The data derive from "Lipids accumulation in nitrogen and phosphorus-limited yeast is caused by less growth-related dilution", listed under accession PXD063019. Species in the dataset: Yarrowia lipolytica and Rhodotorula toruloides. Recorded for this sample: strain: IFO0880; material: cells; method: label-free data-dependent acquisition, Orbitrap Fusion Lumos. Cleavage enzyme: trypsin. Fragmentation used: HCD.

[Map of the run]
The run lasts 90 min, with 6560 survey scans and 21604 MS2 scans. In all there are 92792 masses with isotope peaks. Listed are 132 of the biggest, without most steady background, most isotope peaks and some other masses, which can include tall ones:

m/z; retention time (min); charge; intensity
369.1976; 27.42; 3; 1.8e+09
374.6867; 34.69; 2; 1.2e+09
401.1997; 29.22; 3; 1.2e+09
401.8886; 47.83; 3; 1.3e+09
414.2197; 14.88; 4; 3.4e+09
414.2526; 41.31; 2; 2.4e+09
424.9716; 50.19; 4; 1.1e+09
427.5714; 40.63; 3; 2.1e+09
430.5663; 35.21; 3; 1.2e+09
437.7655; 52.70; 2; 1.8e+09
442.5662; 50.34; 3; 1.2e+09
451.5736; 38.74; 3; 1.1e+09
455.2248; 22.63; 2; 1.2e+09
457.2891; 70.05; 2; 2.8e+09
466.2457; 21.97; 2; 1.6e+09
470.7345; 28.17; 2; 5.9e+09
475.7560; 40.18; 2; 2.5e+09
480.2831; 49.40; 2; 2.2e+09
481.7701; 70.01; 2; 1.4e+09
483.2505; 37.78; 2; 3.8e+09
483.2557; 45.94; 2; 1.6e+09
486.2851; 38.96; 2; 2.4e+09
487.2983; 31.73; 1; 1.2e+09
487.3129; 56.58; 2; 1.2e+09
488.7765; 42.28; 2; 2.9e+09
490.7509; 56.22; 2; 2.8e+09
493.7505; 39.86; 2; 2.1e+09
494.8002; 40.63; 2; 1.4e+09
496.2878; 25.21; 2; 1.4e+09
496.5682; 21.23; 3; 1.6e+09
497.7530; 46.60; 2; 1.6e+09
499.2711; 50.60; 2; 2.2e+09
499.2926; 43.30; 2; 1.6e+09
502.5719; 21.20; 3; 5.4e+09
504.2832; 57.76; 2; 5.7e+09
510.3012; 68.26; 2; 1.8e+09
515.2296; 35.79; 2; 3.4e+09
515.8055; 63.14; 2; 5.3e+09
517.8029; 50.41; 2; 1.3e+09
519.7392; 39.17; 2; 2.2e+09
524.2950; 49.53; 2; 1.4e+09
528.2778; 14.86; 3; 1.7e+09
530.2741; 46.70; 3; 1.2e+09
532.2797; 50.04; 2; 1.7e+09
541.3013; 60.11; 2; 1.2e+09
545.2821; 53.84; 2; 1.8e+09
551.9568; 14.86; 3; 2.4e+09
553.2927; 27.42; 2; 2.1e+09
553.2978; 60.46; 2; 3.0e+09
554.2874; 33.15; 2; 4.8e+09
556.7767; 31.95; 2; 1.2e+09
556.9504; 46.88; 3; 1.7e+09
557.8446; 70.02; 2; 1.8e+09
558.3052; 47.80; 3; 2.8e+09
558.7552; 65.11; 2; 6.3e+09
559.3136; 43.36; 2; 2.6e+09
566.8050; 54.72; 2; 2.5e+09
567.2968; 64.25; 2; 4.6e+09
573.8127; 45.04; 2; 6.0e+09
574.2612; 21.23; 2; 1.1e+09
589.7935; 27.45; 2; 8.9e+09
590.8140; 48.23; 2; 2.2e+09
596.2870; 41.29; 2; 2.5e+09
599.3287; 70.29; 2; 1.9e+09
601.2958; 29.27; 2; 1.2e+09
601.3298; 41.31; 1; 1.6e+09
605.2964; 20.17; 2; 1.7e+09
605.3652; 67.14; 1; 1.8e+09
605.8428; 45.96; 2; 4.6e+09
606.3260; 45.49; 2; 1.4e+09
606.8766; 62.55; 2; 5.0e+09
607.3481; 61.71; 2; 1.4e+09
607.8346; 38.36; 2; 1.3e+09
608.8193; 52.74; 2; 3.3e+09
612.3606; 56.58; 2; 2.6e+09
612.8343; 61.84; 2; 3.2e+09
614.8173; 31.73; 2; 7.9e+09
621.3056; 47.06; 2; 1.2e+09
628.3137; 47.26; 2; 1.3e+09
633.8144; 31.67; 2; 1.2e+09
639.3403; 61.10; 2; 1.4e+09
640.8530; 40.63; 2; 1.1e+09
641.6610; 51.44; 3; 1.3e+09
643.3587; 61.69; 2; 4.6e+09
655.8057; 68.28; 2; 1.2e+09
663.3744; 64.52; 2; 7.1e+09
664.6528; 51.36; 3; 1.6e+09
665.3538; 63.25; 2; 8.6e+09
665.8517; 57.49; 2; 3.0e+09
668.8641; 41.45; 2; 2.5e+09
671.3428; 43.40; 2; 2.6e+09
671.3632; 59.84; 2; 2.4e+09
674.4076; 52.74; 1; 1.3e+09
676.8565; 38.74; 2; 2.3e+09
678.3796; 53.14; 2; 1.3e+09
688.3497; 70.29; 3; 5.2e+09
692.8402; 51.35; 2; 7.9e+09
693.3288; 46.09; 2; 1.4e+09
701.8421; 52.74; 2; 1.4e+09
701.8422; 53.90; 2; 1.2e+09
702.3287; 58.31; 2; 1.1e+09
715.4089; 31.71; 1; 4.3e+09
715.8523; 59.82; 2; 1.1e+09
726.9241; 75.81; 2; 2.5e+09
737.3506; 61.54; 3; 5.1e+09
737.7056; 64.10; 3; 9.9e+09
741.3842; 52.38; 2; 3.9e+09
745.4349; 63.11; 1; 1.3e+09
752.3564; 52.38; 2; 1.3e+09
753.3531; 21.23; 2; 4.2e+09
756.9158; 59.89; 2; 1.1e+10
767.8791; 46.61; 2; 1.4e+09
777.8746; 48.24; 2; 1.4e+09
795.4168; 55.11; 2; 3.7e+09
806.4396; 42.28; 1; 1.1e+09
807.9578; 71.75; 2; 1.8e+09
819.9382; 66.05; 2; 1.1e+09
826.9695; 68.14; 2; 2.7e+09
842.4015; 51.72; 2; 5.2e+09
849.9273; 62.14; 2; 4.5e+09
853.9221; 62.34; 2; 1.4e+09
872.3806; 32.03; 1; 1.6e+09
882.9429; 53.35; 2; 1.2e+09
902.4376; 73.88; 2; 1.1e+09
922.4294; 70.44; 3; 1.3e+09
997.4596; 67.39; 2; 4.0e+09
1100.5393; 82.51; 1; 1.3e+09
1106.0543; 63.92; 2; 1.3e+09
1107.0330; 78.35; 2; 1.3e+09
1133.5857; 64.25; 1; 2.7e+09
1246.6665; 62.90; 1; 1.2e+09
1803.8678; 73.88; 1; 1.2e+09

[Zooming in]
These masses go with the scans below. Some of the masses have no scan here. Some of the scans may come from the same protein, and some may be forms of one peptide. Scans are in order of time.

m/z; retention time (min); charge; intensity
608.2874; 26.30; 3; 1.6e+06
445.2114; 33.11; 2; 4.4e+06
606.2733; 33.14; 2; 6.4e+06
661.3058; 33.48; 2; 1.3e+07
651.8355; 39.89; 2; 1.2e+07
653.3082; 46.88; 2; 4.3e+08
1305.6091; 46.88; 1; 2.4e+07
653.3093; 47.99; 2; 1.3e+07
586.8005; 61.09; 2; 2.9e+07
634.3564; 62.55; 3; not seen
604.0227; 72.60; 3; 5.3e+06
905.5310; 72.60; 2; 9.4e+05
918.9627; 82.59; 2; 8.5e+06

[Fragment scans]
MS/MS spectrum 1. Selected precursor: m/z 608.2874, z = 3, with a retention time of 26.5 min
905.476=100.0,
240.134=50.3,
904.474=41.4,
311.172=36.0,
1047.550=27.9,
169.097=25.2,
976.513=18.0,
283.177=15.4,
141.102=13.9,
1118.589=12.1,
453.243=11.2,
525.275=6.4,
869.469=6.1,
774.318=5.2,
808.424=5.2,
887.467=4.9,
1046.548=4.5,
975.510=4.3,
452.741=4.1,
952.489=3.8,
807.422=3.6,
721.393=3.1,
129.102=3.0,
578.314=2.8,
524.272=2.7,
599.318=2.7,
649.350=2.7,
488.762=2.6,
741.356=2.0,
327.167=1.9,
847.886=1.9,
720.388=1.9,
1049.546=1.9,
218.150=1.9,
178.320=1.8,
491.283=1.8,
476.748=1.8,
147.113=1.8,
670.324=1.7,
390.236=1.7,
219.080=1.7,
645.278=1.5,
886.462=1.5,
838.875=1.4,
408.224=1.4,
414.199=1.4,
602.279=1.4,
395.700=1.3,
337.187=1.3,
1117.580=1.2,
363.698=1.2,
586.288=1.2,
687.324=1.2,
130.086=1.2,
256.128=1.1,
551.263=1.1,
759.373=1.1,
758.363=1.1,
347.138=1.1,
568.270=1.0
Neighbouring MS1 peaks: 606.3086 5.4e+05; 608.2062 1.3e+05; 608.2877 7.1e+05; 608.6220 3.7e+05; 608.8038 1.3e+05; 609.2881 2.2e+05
Peptide: KEEEEEPPEYRPYK (90%)
Peak annotations: 129.10 y1-H2O, 130.09 y1-NH3, 147.11 y1, 240.13 b2-H2O, 363.70 y5^2+, 476.75 y7^2+, 525.28 y8^2+, 602.28 precursor-H2O^3+, 645.28 b5, 774.32 b6, 838.88 b13^2+, 847.89 y13^2+, 952.49 y7, 1049.55 y8

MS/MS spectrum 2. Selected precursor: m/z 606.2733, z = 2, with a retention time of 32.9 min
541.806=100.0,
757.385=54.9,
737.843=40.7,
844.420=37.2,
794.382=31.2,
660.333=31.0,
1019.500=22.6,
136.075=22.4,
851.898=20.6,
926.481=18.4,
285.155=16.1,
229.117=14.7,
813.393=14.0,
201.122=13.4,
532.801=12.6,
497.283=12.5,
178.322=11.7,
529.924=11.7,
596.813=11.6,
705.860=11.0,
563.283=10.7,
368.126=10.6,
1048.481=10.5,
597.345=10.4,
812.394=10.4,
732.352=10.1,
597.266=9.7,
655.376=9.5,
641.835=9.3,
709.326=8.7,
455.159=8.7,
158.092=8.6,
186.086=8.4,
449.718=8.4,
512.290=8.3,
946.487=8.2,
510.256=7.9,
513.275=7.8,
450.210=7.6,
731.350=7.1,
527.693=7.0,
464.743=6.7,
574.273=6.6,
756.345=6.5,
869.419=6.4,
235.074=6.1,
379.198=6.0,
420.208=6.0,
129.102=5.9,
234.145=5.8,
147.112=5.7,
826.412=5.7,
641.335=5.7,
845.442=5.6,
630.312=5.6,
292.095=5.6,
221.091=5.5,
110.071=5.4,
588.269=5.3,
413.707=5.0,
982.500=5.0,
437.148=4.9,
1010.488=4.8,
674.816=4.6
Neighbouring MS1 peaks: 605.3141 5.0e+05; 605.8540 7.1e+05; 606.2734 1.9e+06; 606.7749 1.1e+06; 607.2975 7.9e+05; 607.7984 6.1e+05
Peptide: YGM[Oxidation]SPPPGFDK (99%)
Peak annotations: 129.10 y1-H2O, 136.08 Imm-Y, 147.11 y1, 221.09 b2, 292.10 internal GM[Oxidation]S, 368.13 b3, 379.20 y7^2+, 413.71 y8-H2O^2+, 437.15 b4-H2O, 455.16 b4, 563.28 y5, 574.27 precursor-CH4SO^2+, 597.27 precursor-H2O^2+, 660.33 y6, 757.39 y7, 826.41 y8-H2O, 844.42 y8, 1048.48 y10

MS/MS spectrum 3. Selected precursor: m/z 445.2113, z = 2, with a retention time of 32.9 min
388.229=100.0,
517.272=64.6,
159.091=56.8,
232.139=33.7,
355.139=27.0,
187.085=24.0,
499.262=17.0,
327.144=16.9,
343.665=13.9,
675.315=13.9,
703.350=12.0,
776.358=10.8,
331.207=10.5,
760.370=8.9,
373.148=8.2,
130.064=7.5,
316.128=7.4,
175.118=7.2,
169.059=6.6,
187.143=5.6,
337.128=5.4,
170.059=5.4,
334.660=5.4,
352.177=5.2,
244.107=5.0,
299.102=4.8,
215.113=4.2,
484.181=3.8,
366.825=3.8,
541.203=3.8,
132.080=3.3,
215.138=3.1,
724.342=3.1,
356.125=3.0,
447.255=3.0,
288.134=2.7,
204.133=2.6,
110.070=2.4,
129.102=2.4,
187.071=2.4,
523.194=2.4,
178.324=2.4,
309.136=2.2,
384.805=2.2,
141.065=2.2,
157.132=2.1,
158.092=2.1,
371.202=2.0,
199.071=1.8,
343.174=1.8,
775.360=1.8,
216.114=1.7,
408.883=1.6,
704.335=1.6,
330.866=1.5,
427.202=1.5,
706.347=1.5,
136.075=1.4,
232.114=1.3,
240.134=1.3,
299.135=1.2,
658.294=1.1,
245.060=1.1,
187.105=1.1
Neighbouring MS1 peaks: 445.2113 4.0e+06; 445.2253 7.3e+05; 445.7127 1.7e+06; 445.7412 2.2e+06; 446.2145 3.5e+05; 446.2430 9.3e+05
Peptide: EGWEGVGR (99%)
Peak annotations: 158.09 y1-NH3, 159.09 Imm-W, 169.06 b2-H2O, 175.12 y1, 187.07 b2, 215.11 y2-NH3, 216.11 internal GW-CO, 232.14 y2, 244.11 internal GW, 288.13 internal WE-CO, 316.13 internal WE, 331.21 y3, 343.17 y6-H2O^2+, 343.67 y6-NH3^2+, 352.18 y6^2+, 355.14 b3-H2O, 371.20 y4-NH3, 373.15 b3, 388.23 y4, 484.18 b4-H2O, 499.26 y5-H2O, 517.27 y5, 541.20 b5-H2O, 703.35 y6, 760.37 y7

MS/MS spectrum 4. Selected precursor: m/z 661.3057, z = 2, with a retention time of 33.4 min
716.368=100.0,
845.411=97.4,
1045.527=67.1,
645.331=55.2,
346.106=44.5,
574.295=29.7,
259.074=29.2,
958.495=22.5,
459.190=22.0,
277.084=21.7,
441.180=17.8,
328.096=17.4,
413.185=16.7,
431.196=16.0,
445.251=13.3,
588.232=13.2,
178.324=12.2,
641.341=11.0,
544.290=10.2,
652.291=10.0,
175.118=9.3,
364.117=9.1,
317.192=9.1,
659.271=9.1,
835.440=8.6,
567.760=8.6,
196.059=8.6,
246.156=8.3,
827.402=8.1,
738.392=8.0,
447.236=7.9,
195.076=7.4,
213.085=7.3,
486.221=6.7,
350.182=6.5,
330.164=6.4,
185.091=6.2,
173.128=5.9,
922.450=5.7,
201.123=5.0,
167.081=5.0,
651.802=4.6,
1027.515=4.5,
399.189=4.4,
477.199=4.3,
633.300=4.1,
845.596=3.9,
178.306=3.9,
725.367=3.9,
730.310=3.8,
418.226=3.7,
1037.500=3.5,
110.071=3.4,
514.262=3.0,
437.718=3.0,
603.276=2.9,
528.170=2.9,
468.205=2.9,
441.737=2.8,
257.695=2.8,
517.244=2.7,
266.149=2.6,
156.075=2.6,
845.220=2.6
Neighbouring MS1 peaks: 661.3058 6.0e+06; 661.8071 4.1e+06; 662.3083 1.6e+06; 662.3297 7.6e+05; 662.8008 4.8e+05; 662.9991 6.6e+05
Peptide: EM[Oxidation]SLEAAEQAAR (99%)
Peak annotations: 173.13 internal SL-CO, 175.12 y1, 201.12 internal SL, 213.09 b2-CH4SO, 246.16 y2, 259.07 b2-H2O, 277.08 b2, 317.19 y3, 330.16 internal SLE, 346.11 b3-H2O, 364.12 b3, 445.25 y4, 459.19 b4-H2O, 477.20 b4, 514.26 y10-H2O^2+, 574.30 y5, 588.23 b5-H2O, 645.33 y6, 659.27 b6-H2O, 716.37 y7, 730.31 b7-H2O, 827.40 y8-H2O, 845.41 y8, 958.50 y9, 1027.52 y10-H2O, 1045.53 y10

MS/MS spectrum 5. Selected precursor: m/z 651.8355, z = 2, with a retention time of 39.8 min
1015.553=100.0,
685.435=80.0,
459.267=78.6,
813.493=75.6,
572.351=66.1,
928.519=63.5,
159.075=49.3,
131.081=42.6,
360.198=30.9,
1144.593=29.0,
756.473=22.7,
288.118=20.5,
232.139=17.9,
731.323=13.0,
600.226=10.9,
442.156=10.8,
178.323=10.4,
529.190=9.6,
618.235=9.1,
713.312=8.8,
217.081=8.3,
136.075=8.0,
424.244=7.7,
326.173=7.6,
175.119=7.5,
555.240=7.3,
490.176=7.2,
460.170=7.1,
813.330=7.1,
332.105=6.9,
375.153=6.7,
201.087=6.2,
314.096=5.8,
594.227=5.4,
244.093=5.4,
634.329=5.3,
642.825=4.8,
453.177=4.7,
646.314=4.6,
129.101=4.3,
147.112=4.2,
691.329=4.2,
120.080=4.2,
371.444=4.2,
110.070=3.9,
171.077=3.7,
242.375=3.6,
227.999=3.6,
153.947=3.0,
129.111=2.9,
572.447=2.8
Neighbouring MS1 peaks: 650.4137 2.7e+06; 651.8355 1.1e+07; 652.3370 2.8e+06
Peptide: SAESN[Deamidated]GALIVQGR (99%)
Peak annotations: 131.08 a2, 159.08 b2, 175.12 y1, 201.09 internal AE, 217.08 internal ES, 232.14 y2, 244.09 internal N[Deamidated]GA, 288.12 b3, 314.10 internal ESN[Deamidated]-H2O, 332.11 internal ESN[Deamidated], 360.20 y3, 375.15 b4, 459.27 y4, 490.18 b5, 529.19 b6-H2O, 572.35 y5, 600.23 b7-H2O, 618.24 b7, 642.83 precursor-H2O^2+, 685.44 y6, 713.31 b8-H2O, 731.32 b8, 756.47 y7, 813.49 y8, 928.52 y9, 1015.55 y10, 1144.59 y11

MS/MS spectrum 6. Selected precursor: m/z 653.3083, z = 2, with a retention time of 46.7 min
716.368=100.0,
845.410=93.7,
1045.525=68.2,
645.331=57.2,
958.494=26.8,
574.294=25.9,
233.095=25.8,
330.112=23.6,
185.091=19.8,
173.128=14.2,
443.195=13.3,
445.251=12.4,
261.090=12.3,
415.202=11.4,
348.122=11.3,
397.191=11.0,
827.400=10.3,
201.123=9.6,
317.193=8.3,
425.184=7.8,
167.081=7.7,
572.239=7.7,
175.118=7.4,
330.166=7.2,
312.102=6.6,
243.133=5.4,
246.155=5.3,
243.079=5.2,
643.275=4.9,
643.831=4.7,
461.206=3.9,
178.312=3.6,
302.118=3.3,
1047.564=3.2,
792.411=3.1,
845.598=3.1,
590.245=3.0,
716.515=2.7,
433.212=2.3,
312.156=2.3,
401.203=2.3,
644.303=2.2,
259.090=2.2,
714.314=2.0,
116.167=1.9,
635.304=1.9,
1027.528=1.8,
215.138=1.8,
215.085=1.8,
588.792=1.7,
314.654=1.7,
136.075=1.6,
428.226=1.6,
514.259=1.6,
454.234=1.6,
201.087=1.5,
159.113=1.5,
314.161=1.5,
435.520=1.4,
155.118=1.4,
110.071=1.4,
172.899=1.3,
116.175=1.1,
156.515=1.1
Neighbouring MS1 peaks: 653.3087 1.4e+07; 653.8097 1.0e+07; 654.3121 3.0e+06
Relative to scan 4, the neutral mass is about 15.99 Da lighter. The peaks in common include that scan's y3, y4, y5, y6, y7, y8, y9 and y10. Moved by the same mass: scan 4's b2 to 261.09, b3 to 348.12, b4 to 461.21.
Peptide: EMSLEAAEQAAR (99%)
Peak annotations: 173.13 internal SL-CO, 175.12 y1, 201.09 internal EA, 201.12 internal SL, 215.14 internal LE-CO, 233.10 a2, 243.08 b2-H2O, 243.13 internal LE, 246.16 y2, 261.09 b2, 312.16 internal SLE-H2O, 314.16 y6-H2O^2+, 314.65 y6-NH3^2+, 317.19 y3, 330.11 b3-H2O, 330.17 internal SLE, 348.12 b3, 401.20 internal SLEA, 428.23 y4-NH3, 433.21 a4, 443.20 b4-H2O, 445.25 y4, 461.21 b4, 514.26 y10-H2O^2+, 572.24 b5-H2O, 574.29 y5, 588.79 y11^2+, 590.25 b5, 643.28 b6-H2O, 644.30 precursor-H2O^2+, 645.33 y6, 714.31 b7-H2O, 716.37 y7, 827.40 y8-H2O, 845.41 y8, 958.49 y9, 1045.53 y10

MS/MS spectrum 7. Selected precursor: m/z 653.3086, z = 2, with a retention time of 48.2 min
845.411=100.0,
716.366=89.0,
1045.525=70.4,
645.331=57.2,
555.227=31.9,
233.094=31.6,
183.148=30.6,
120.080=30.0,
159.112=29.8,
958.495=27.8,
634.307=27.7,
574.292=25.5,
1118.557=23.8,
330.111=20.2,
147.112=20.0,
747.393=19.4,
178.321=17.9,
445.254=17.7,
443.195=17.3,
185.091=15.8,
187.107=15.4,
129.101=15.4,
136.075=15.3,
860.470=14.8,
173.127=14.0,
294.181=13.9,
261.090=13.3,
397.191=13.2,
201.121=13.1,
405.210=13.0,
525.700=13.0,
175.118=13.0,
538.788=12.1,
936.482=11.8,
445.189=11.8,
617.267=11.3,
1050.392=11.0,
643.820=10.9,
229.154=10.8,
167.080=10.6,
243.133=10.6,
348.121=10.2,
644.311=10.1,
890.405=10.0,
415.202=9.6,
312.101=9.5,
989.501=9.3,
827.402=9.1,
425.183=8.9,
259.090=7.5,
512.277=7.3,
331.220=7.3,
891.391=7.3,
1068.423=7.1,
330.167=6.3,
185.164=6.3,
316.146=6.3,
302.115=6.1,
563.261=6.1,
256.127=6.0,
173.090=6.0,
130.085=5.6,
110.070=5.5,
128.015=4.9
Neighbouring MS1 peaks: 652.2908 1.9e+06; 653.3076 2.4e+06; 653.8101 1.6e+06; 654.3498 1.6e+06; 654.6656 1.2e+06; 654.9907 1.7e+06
The same precursor as scan 6. Recurring here: scan 6's y1, y4, y5, y6, y7, y8, y9 and y10.
Peptide: EMSLEAAEQAAR (99%)
Peak annotations: 173.13 internal SL-CO, 175.12 y1, 201.12 internal SL, 233.09 a2, 243.13 internal LE, 261.09 b2, 330.11 b3-H2O, 330.17 internal SLE, 348.12 b3, 443.20 b4-H2O, 445.25 y4, 574.29 y5, 645.33 y6, 716.37 y7, 827.40 y8-H2O, 845.41 y8, 958.50 y9, 1045.53 y10

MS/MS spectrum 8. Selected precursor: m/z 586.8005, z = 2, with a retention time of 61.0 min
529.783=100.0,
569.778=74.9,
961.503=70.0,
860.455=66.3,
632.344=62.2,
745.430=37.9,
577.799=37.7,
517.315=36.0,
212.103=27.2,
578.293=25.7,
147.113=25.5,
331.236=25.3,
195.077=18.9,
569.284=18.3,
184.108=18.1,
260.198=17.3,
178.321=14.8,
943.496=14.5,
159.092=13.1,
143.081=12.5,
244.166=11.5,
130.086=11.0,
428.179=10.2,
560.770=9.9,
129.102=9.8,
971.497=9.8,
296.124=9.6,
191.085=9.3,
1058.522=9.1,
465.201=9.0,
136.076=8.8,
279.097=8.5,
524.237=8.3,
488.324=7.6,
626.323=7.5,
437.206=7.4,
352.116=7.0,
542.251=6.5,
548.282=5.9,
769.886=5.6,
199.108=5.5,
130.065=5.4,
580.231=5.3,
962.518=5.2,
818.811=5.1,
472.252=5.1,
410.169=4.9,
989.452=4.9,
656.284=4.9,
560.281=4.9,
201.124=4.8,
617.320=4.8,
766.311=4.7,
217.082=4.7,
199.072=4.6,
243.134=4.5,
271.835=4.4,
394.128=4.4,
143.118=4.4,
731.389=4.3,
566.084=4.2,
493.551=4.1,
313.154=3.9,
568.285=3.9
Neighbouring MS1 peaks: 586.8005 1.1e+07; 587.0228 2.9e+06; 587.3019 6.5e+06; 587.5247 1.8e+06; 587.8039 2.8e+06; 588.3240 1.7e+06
Peptide: NPTDIDWALK (99%)
Peak annotations: 129.10 y1-H2O, 130.09 y1-NH3, 147.11 y1, 159.09 Imm-W, 184.11 a2, 195.08 b2-NH3, 199.07 internal TD-H2O, 199.11 internal PT, 212.10 b2, 217.08 internal TD, 260.20 y2, 296.12 b3-NH3, 313.15 b3, 331.24 y3, 410.17 b4-H2O, 428.18 b4, 472.25 y8-H2O^2+, 517.32 y4, 524.24 b5-NH3, 529.78 y9^2+, 542.25 internal PTDID, 577.80 precursor-H2O^2+, 578.29 precursor-NH3^2+, 632.34 y5, 656.28 b6, 745.43 y6, 860.46 y7, 943.50 y8-H2O, 961.50 y8

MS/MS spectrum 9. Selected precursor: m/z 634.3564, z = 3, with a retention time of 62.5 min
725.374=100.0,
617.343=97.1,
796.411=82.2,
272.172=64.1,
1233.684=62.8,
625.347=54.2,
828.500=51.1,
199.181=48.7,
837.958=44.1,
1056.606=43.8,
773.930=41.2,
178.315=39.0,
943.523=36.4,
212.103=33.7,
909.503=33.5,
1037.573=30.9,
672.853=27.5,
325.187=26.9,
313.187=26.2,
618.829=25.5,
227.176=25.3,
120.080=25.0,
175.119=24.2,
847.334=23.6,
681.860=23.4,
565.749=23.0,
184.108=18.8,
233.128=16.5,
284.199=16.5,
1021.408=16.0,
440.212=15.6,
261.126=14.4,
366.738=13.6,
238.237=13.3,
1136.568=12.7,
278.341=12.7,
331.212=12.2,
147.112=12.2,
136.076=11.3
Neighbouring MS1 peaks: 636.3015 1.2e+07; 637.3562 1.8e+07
Peptide: LLGAALEPVQIAPGHTASR (98%)
Peak annotations: 175.12 y1, 199.18 a2, 227.18 b2, 284.20 b3, 313.19 internal QIA, 325.19 internal PVQ, 617.34 y12^2+, 672.85 y13-H2O^2+, 681.86 y13^2+, 725.37 y7, 773.93 y15^2+, 796.41 y8, 837.96 y17^2+, 909.50 y9, 1037.57 y10, 1233.68 y12

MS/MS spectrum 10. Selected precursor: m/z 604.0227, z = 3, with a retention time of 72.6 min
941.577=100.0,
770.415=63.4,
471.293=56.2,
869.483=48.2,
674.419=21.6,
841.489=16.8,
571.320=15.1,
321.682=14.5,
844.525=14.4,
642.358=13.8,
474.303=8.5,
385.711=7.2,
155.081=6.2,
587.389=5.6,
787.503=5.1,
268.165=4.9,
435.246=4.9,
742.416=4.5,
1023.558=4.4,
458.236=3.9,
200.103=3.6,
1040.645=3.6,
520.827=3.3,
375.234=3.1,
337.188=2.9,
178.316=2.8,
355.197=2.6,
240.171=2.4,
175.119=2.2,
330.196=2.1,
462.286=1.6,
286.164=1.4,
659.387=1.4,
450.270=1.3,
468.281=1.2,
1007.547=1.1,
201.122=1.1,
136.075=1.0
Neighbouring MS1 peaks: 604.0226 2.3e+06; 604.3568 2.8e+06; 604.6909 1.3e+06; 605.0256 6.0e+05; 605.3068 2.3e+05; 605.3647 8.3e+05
Peptide: RTAELAQVPGISIVSIR (99%)
Peak annotations: 155.08 internal PG, 175.12 y1, 200.10 internal AQ, 201.12 internal IS, 268.17 internal PGI, 286.16 b5^2+, 321.68 b6^2+, 355.20 internal PGIS, 375.23 y3, 385.71 b7^2+, 435.25 b8^2+, 458.24 b4, 462.29 y9-H2O^2+, 468.28 internal PGISI, 471.29 y9^2+, 474.30 y4, 520.83 y10^2+, 571.32 b5, 587.39 y5, 642.36 b6, 674.42 y6, 742.42 a7, 770.42 b7, 787.50 y7, 841.49 a8, 844.53 y8, 869.48 b8, 941.58 y9, 1023.56 b10, 1040.65 y10

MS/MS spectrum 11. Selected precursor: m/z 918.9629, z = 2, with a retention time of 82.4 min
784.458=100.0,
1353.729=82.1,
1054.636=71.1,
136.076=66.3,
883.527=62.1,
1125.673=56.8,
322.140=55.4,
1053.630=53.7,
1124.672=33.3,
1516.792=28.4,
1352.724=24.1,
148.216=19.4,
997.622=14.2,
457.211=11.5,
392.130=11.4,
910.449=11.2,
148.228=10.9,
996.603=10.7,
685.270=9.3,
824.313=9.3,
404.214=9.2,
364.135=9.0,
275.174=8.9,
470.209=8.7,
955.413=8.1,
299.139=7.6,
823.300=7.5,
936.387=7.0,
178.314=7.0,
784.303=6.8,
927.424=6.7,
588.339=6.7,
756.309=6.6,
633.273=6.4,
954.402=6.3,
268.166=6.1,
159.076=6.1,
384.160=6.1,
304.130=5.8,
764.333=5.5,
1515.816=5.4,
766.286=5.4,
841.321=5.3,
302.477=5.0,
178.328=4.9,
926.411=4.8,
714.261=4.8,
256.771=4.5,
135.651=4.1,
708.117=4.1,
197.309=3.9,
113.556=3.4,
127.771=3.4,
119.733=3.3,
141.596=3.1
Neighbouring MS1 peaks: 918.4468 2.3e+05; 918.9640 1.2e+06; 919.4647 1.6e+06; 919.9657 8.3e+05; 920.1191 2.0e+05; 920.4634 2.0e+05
Peptide: TGYYC[Nethylmaleimide]AGIVPVALEGAK (99%)
Peak annotations: 136.08 Imm-Y, 159.08 b2, 268.17 internal PVA, 275.17 y3, 304.13 b3-H2O, 322.14 b3, 364.14 internal YC[Nethylmaleimide]-CO, 392.13 internal YC[Nethylmaleimide], 404.21 y4, 470.21 internal C[Nethylmaleimide]AGI, 588.34 y6, 766.29 b6-H2O, 784.30 b6, 784.46 y8, 823.30 b7-H2O, 841.32 b7, 883.53 y9, 910.45 precursor-NH3^2+, 926.41 a8, 936.39 b8-H2O, 954.40 b8, 996.60 y10, 1053.63 y11, 1124.67 y12, 1352.72 y13, 1515.82 y14

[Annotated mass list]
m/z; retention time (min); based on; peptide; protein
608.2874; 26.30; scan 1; KEEEEEPPEYRPYK; BY PROTMAP: gi|472584693|gb|EMS22279.1| transmembrane receptor [Rhodosporidium toruloides NP11] gi|647399200|emb|CDR43741.1| RHTO0S08e05138g1_1 [Rhodosporidium toruloides] (A0A0K3CDR3)
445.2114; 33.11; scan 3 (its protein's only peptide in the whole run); EGWEGVGR; FAD/NAD(P)-binding domain-containing protein (A0A2S9ZXM9) (rests on one peptide)
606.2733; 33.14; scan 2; YGM[Oxidation]SPPPGFDK; Capsular associated protein (A0A0K3CCT8)
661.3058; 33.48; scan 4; EM[Oxidation]SLEAAEQAAR; BY PROTMAP: gi|342319468|gb|EGU11416.1| Anaphase promoting complex subunit 1 [Rhodotorula glutinis ATCC 204091] (A0A0K3CPK3)
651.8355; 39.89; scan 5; SAESN[Deamidated]GALIVQGR; Capsular associated protein (A0A0K3CCT8)
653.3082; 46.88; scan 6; EMSLEAAEQAAR; BY PROTMAP: gi|342319468|gb|EGU11416.1| Anaphase promoting complex subunit 1 [Rhodotorula glutinis ATCC 204091] (A0A0K3CPK3)
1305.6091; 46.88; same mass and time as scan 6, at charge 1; EMSLEAAEQAAR; BY PROTMAP: gi|342319468|gb|EGU11416.1| Anaphase promoting complex subunit 1 [Rhodotorula glutinis ATCC 204091] (A0A0K3CPK3)
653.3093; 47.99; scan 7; EMSLEAAEQAAR; BY PROTMAP: gi|342319468|gb|EGU11416.1| Anaphase promoting complex subunit 1 [Rhodotorula glutinis ATCC 204091] (A0A0K3CPK3)
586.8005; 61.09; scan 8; NPTDIDWALK; Capsular associated protein (A0A0K3CCT8)
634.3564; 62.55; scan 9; LLGAALEPVQIAPGHTASR; BY PROTMAP: gi|342319468|gb|EGU11416.1| Anaphase promoting complex subunit 1 [Rhodotorula glutinis ATCC 204091] (A0A0K3CPK3)
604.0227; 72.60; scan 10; RTAELAQVPGISIVSIR; Capsular associated protein (A0A0K3CCT8)
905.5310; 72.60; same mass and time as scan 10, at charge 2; RTAELAQVPGISIVSIR; Capsular associated protein (A0A0K3CCT8)
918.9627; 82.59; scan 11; TGYYC[Nethylmaleimide]AGIVPVALEGAK; BY PROTMAP: gi|472584693|gb|EMS22279.1| transmembrane receptor [Rhodosporidium toruloides NP11] gi|647399200|emb|CDR43741.1| RHTO0S08e05138g1_1 [Rhodosporidium toruloides] (A0A0K3CDR3)

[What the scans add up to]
- Scans 1 and 11: 2 peptides of BY PROTMAP: gi|472584693|gb|EMS22279.1| transmembrane receptor [Rhodosporidium toruloides NP11] gi|647399200|emb|CDR43741.1| RHTO0S08e05138g1_1 [Rhodosporidium toruloides] (FGENESH: predicted gene_5.464, A0A0K3CDR3). These scans cover residues 153-169 and 560-573 of its 575 residues.
- Scans 2, 5, 8 and 10: 4 peptides of Capsular associated protein (FGENESH: predicted gene_6.352, A0A0K3CCT8). These scans cover residues 197-207, 245-261, 375-387 and 489-498 of its 755 residues.
- Scans 4, 6, 7 and 9: 2 peptides of BY PROTMAP: gi|342319468|gb|EGU11416.1| Anaphase promoting complex subunit 1 [Rhodotorula glutinis ATCC 204091] (FGENESH: predicted gene_13.71, A0A0K3CPK3). These scans cover residues 73-84 and 942-960 of its 2117 residues.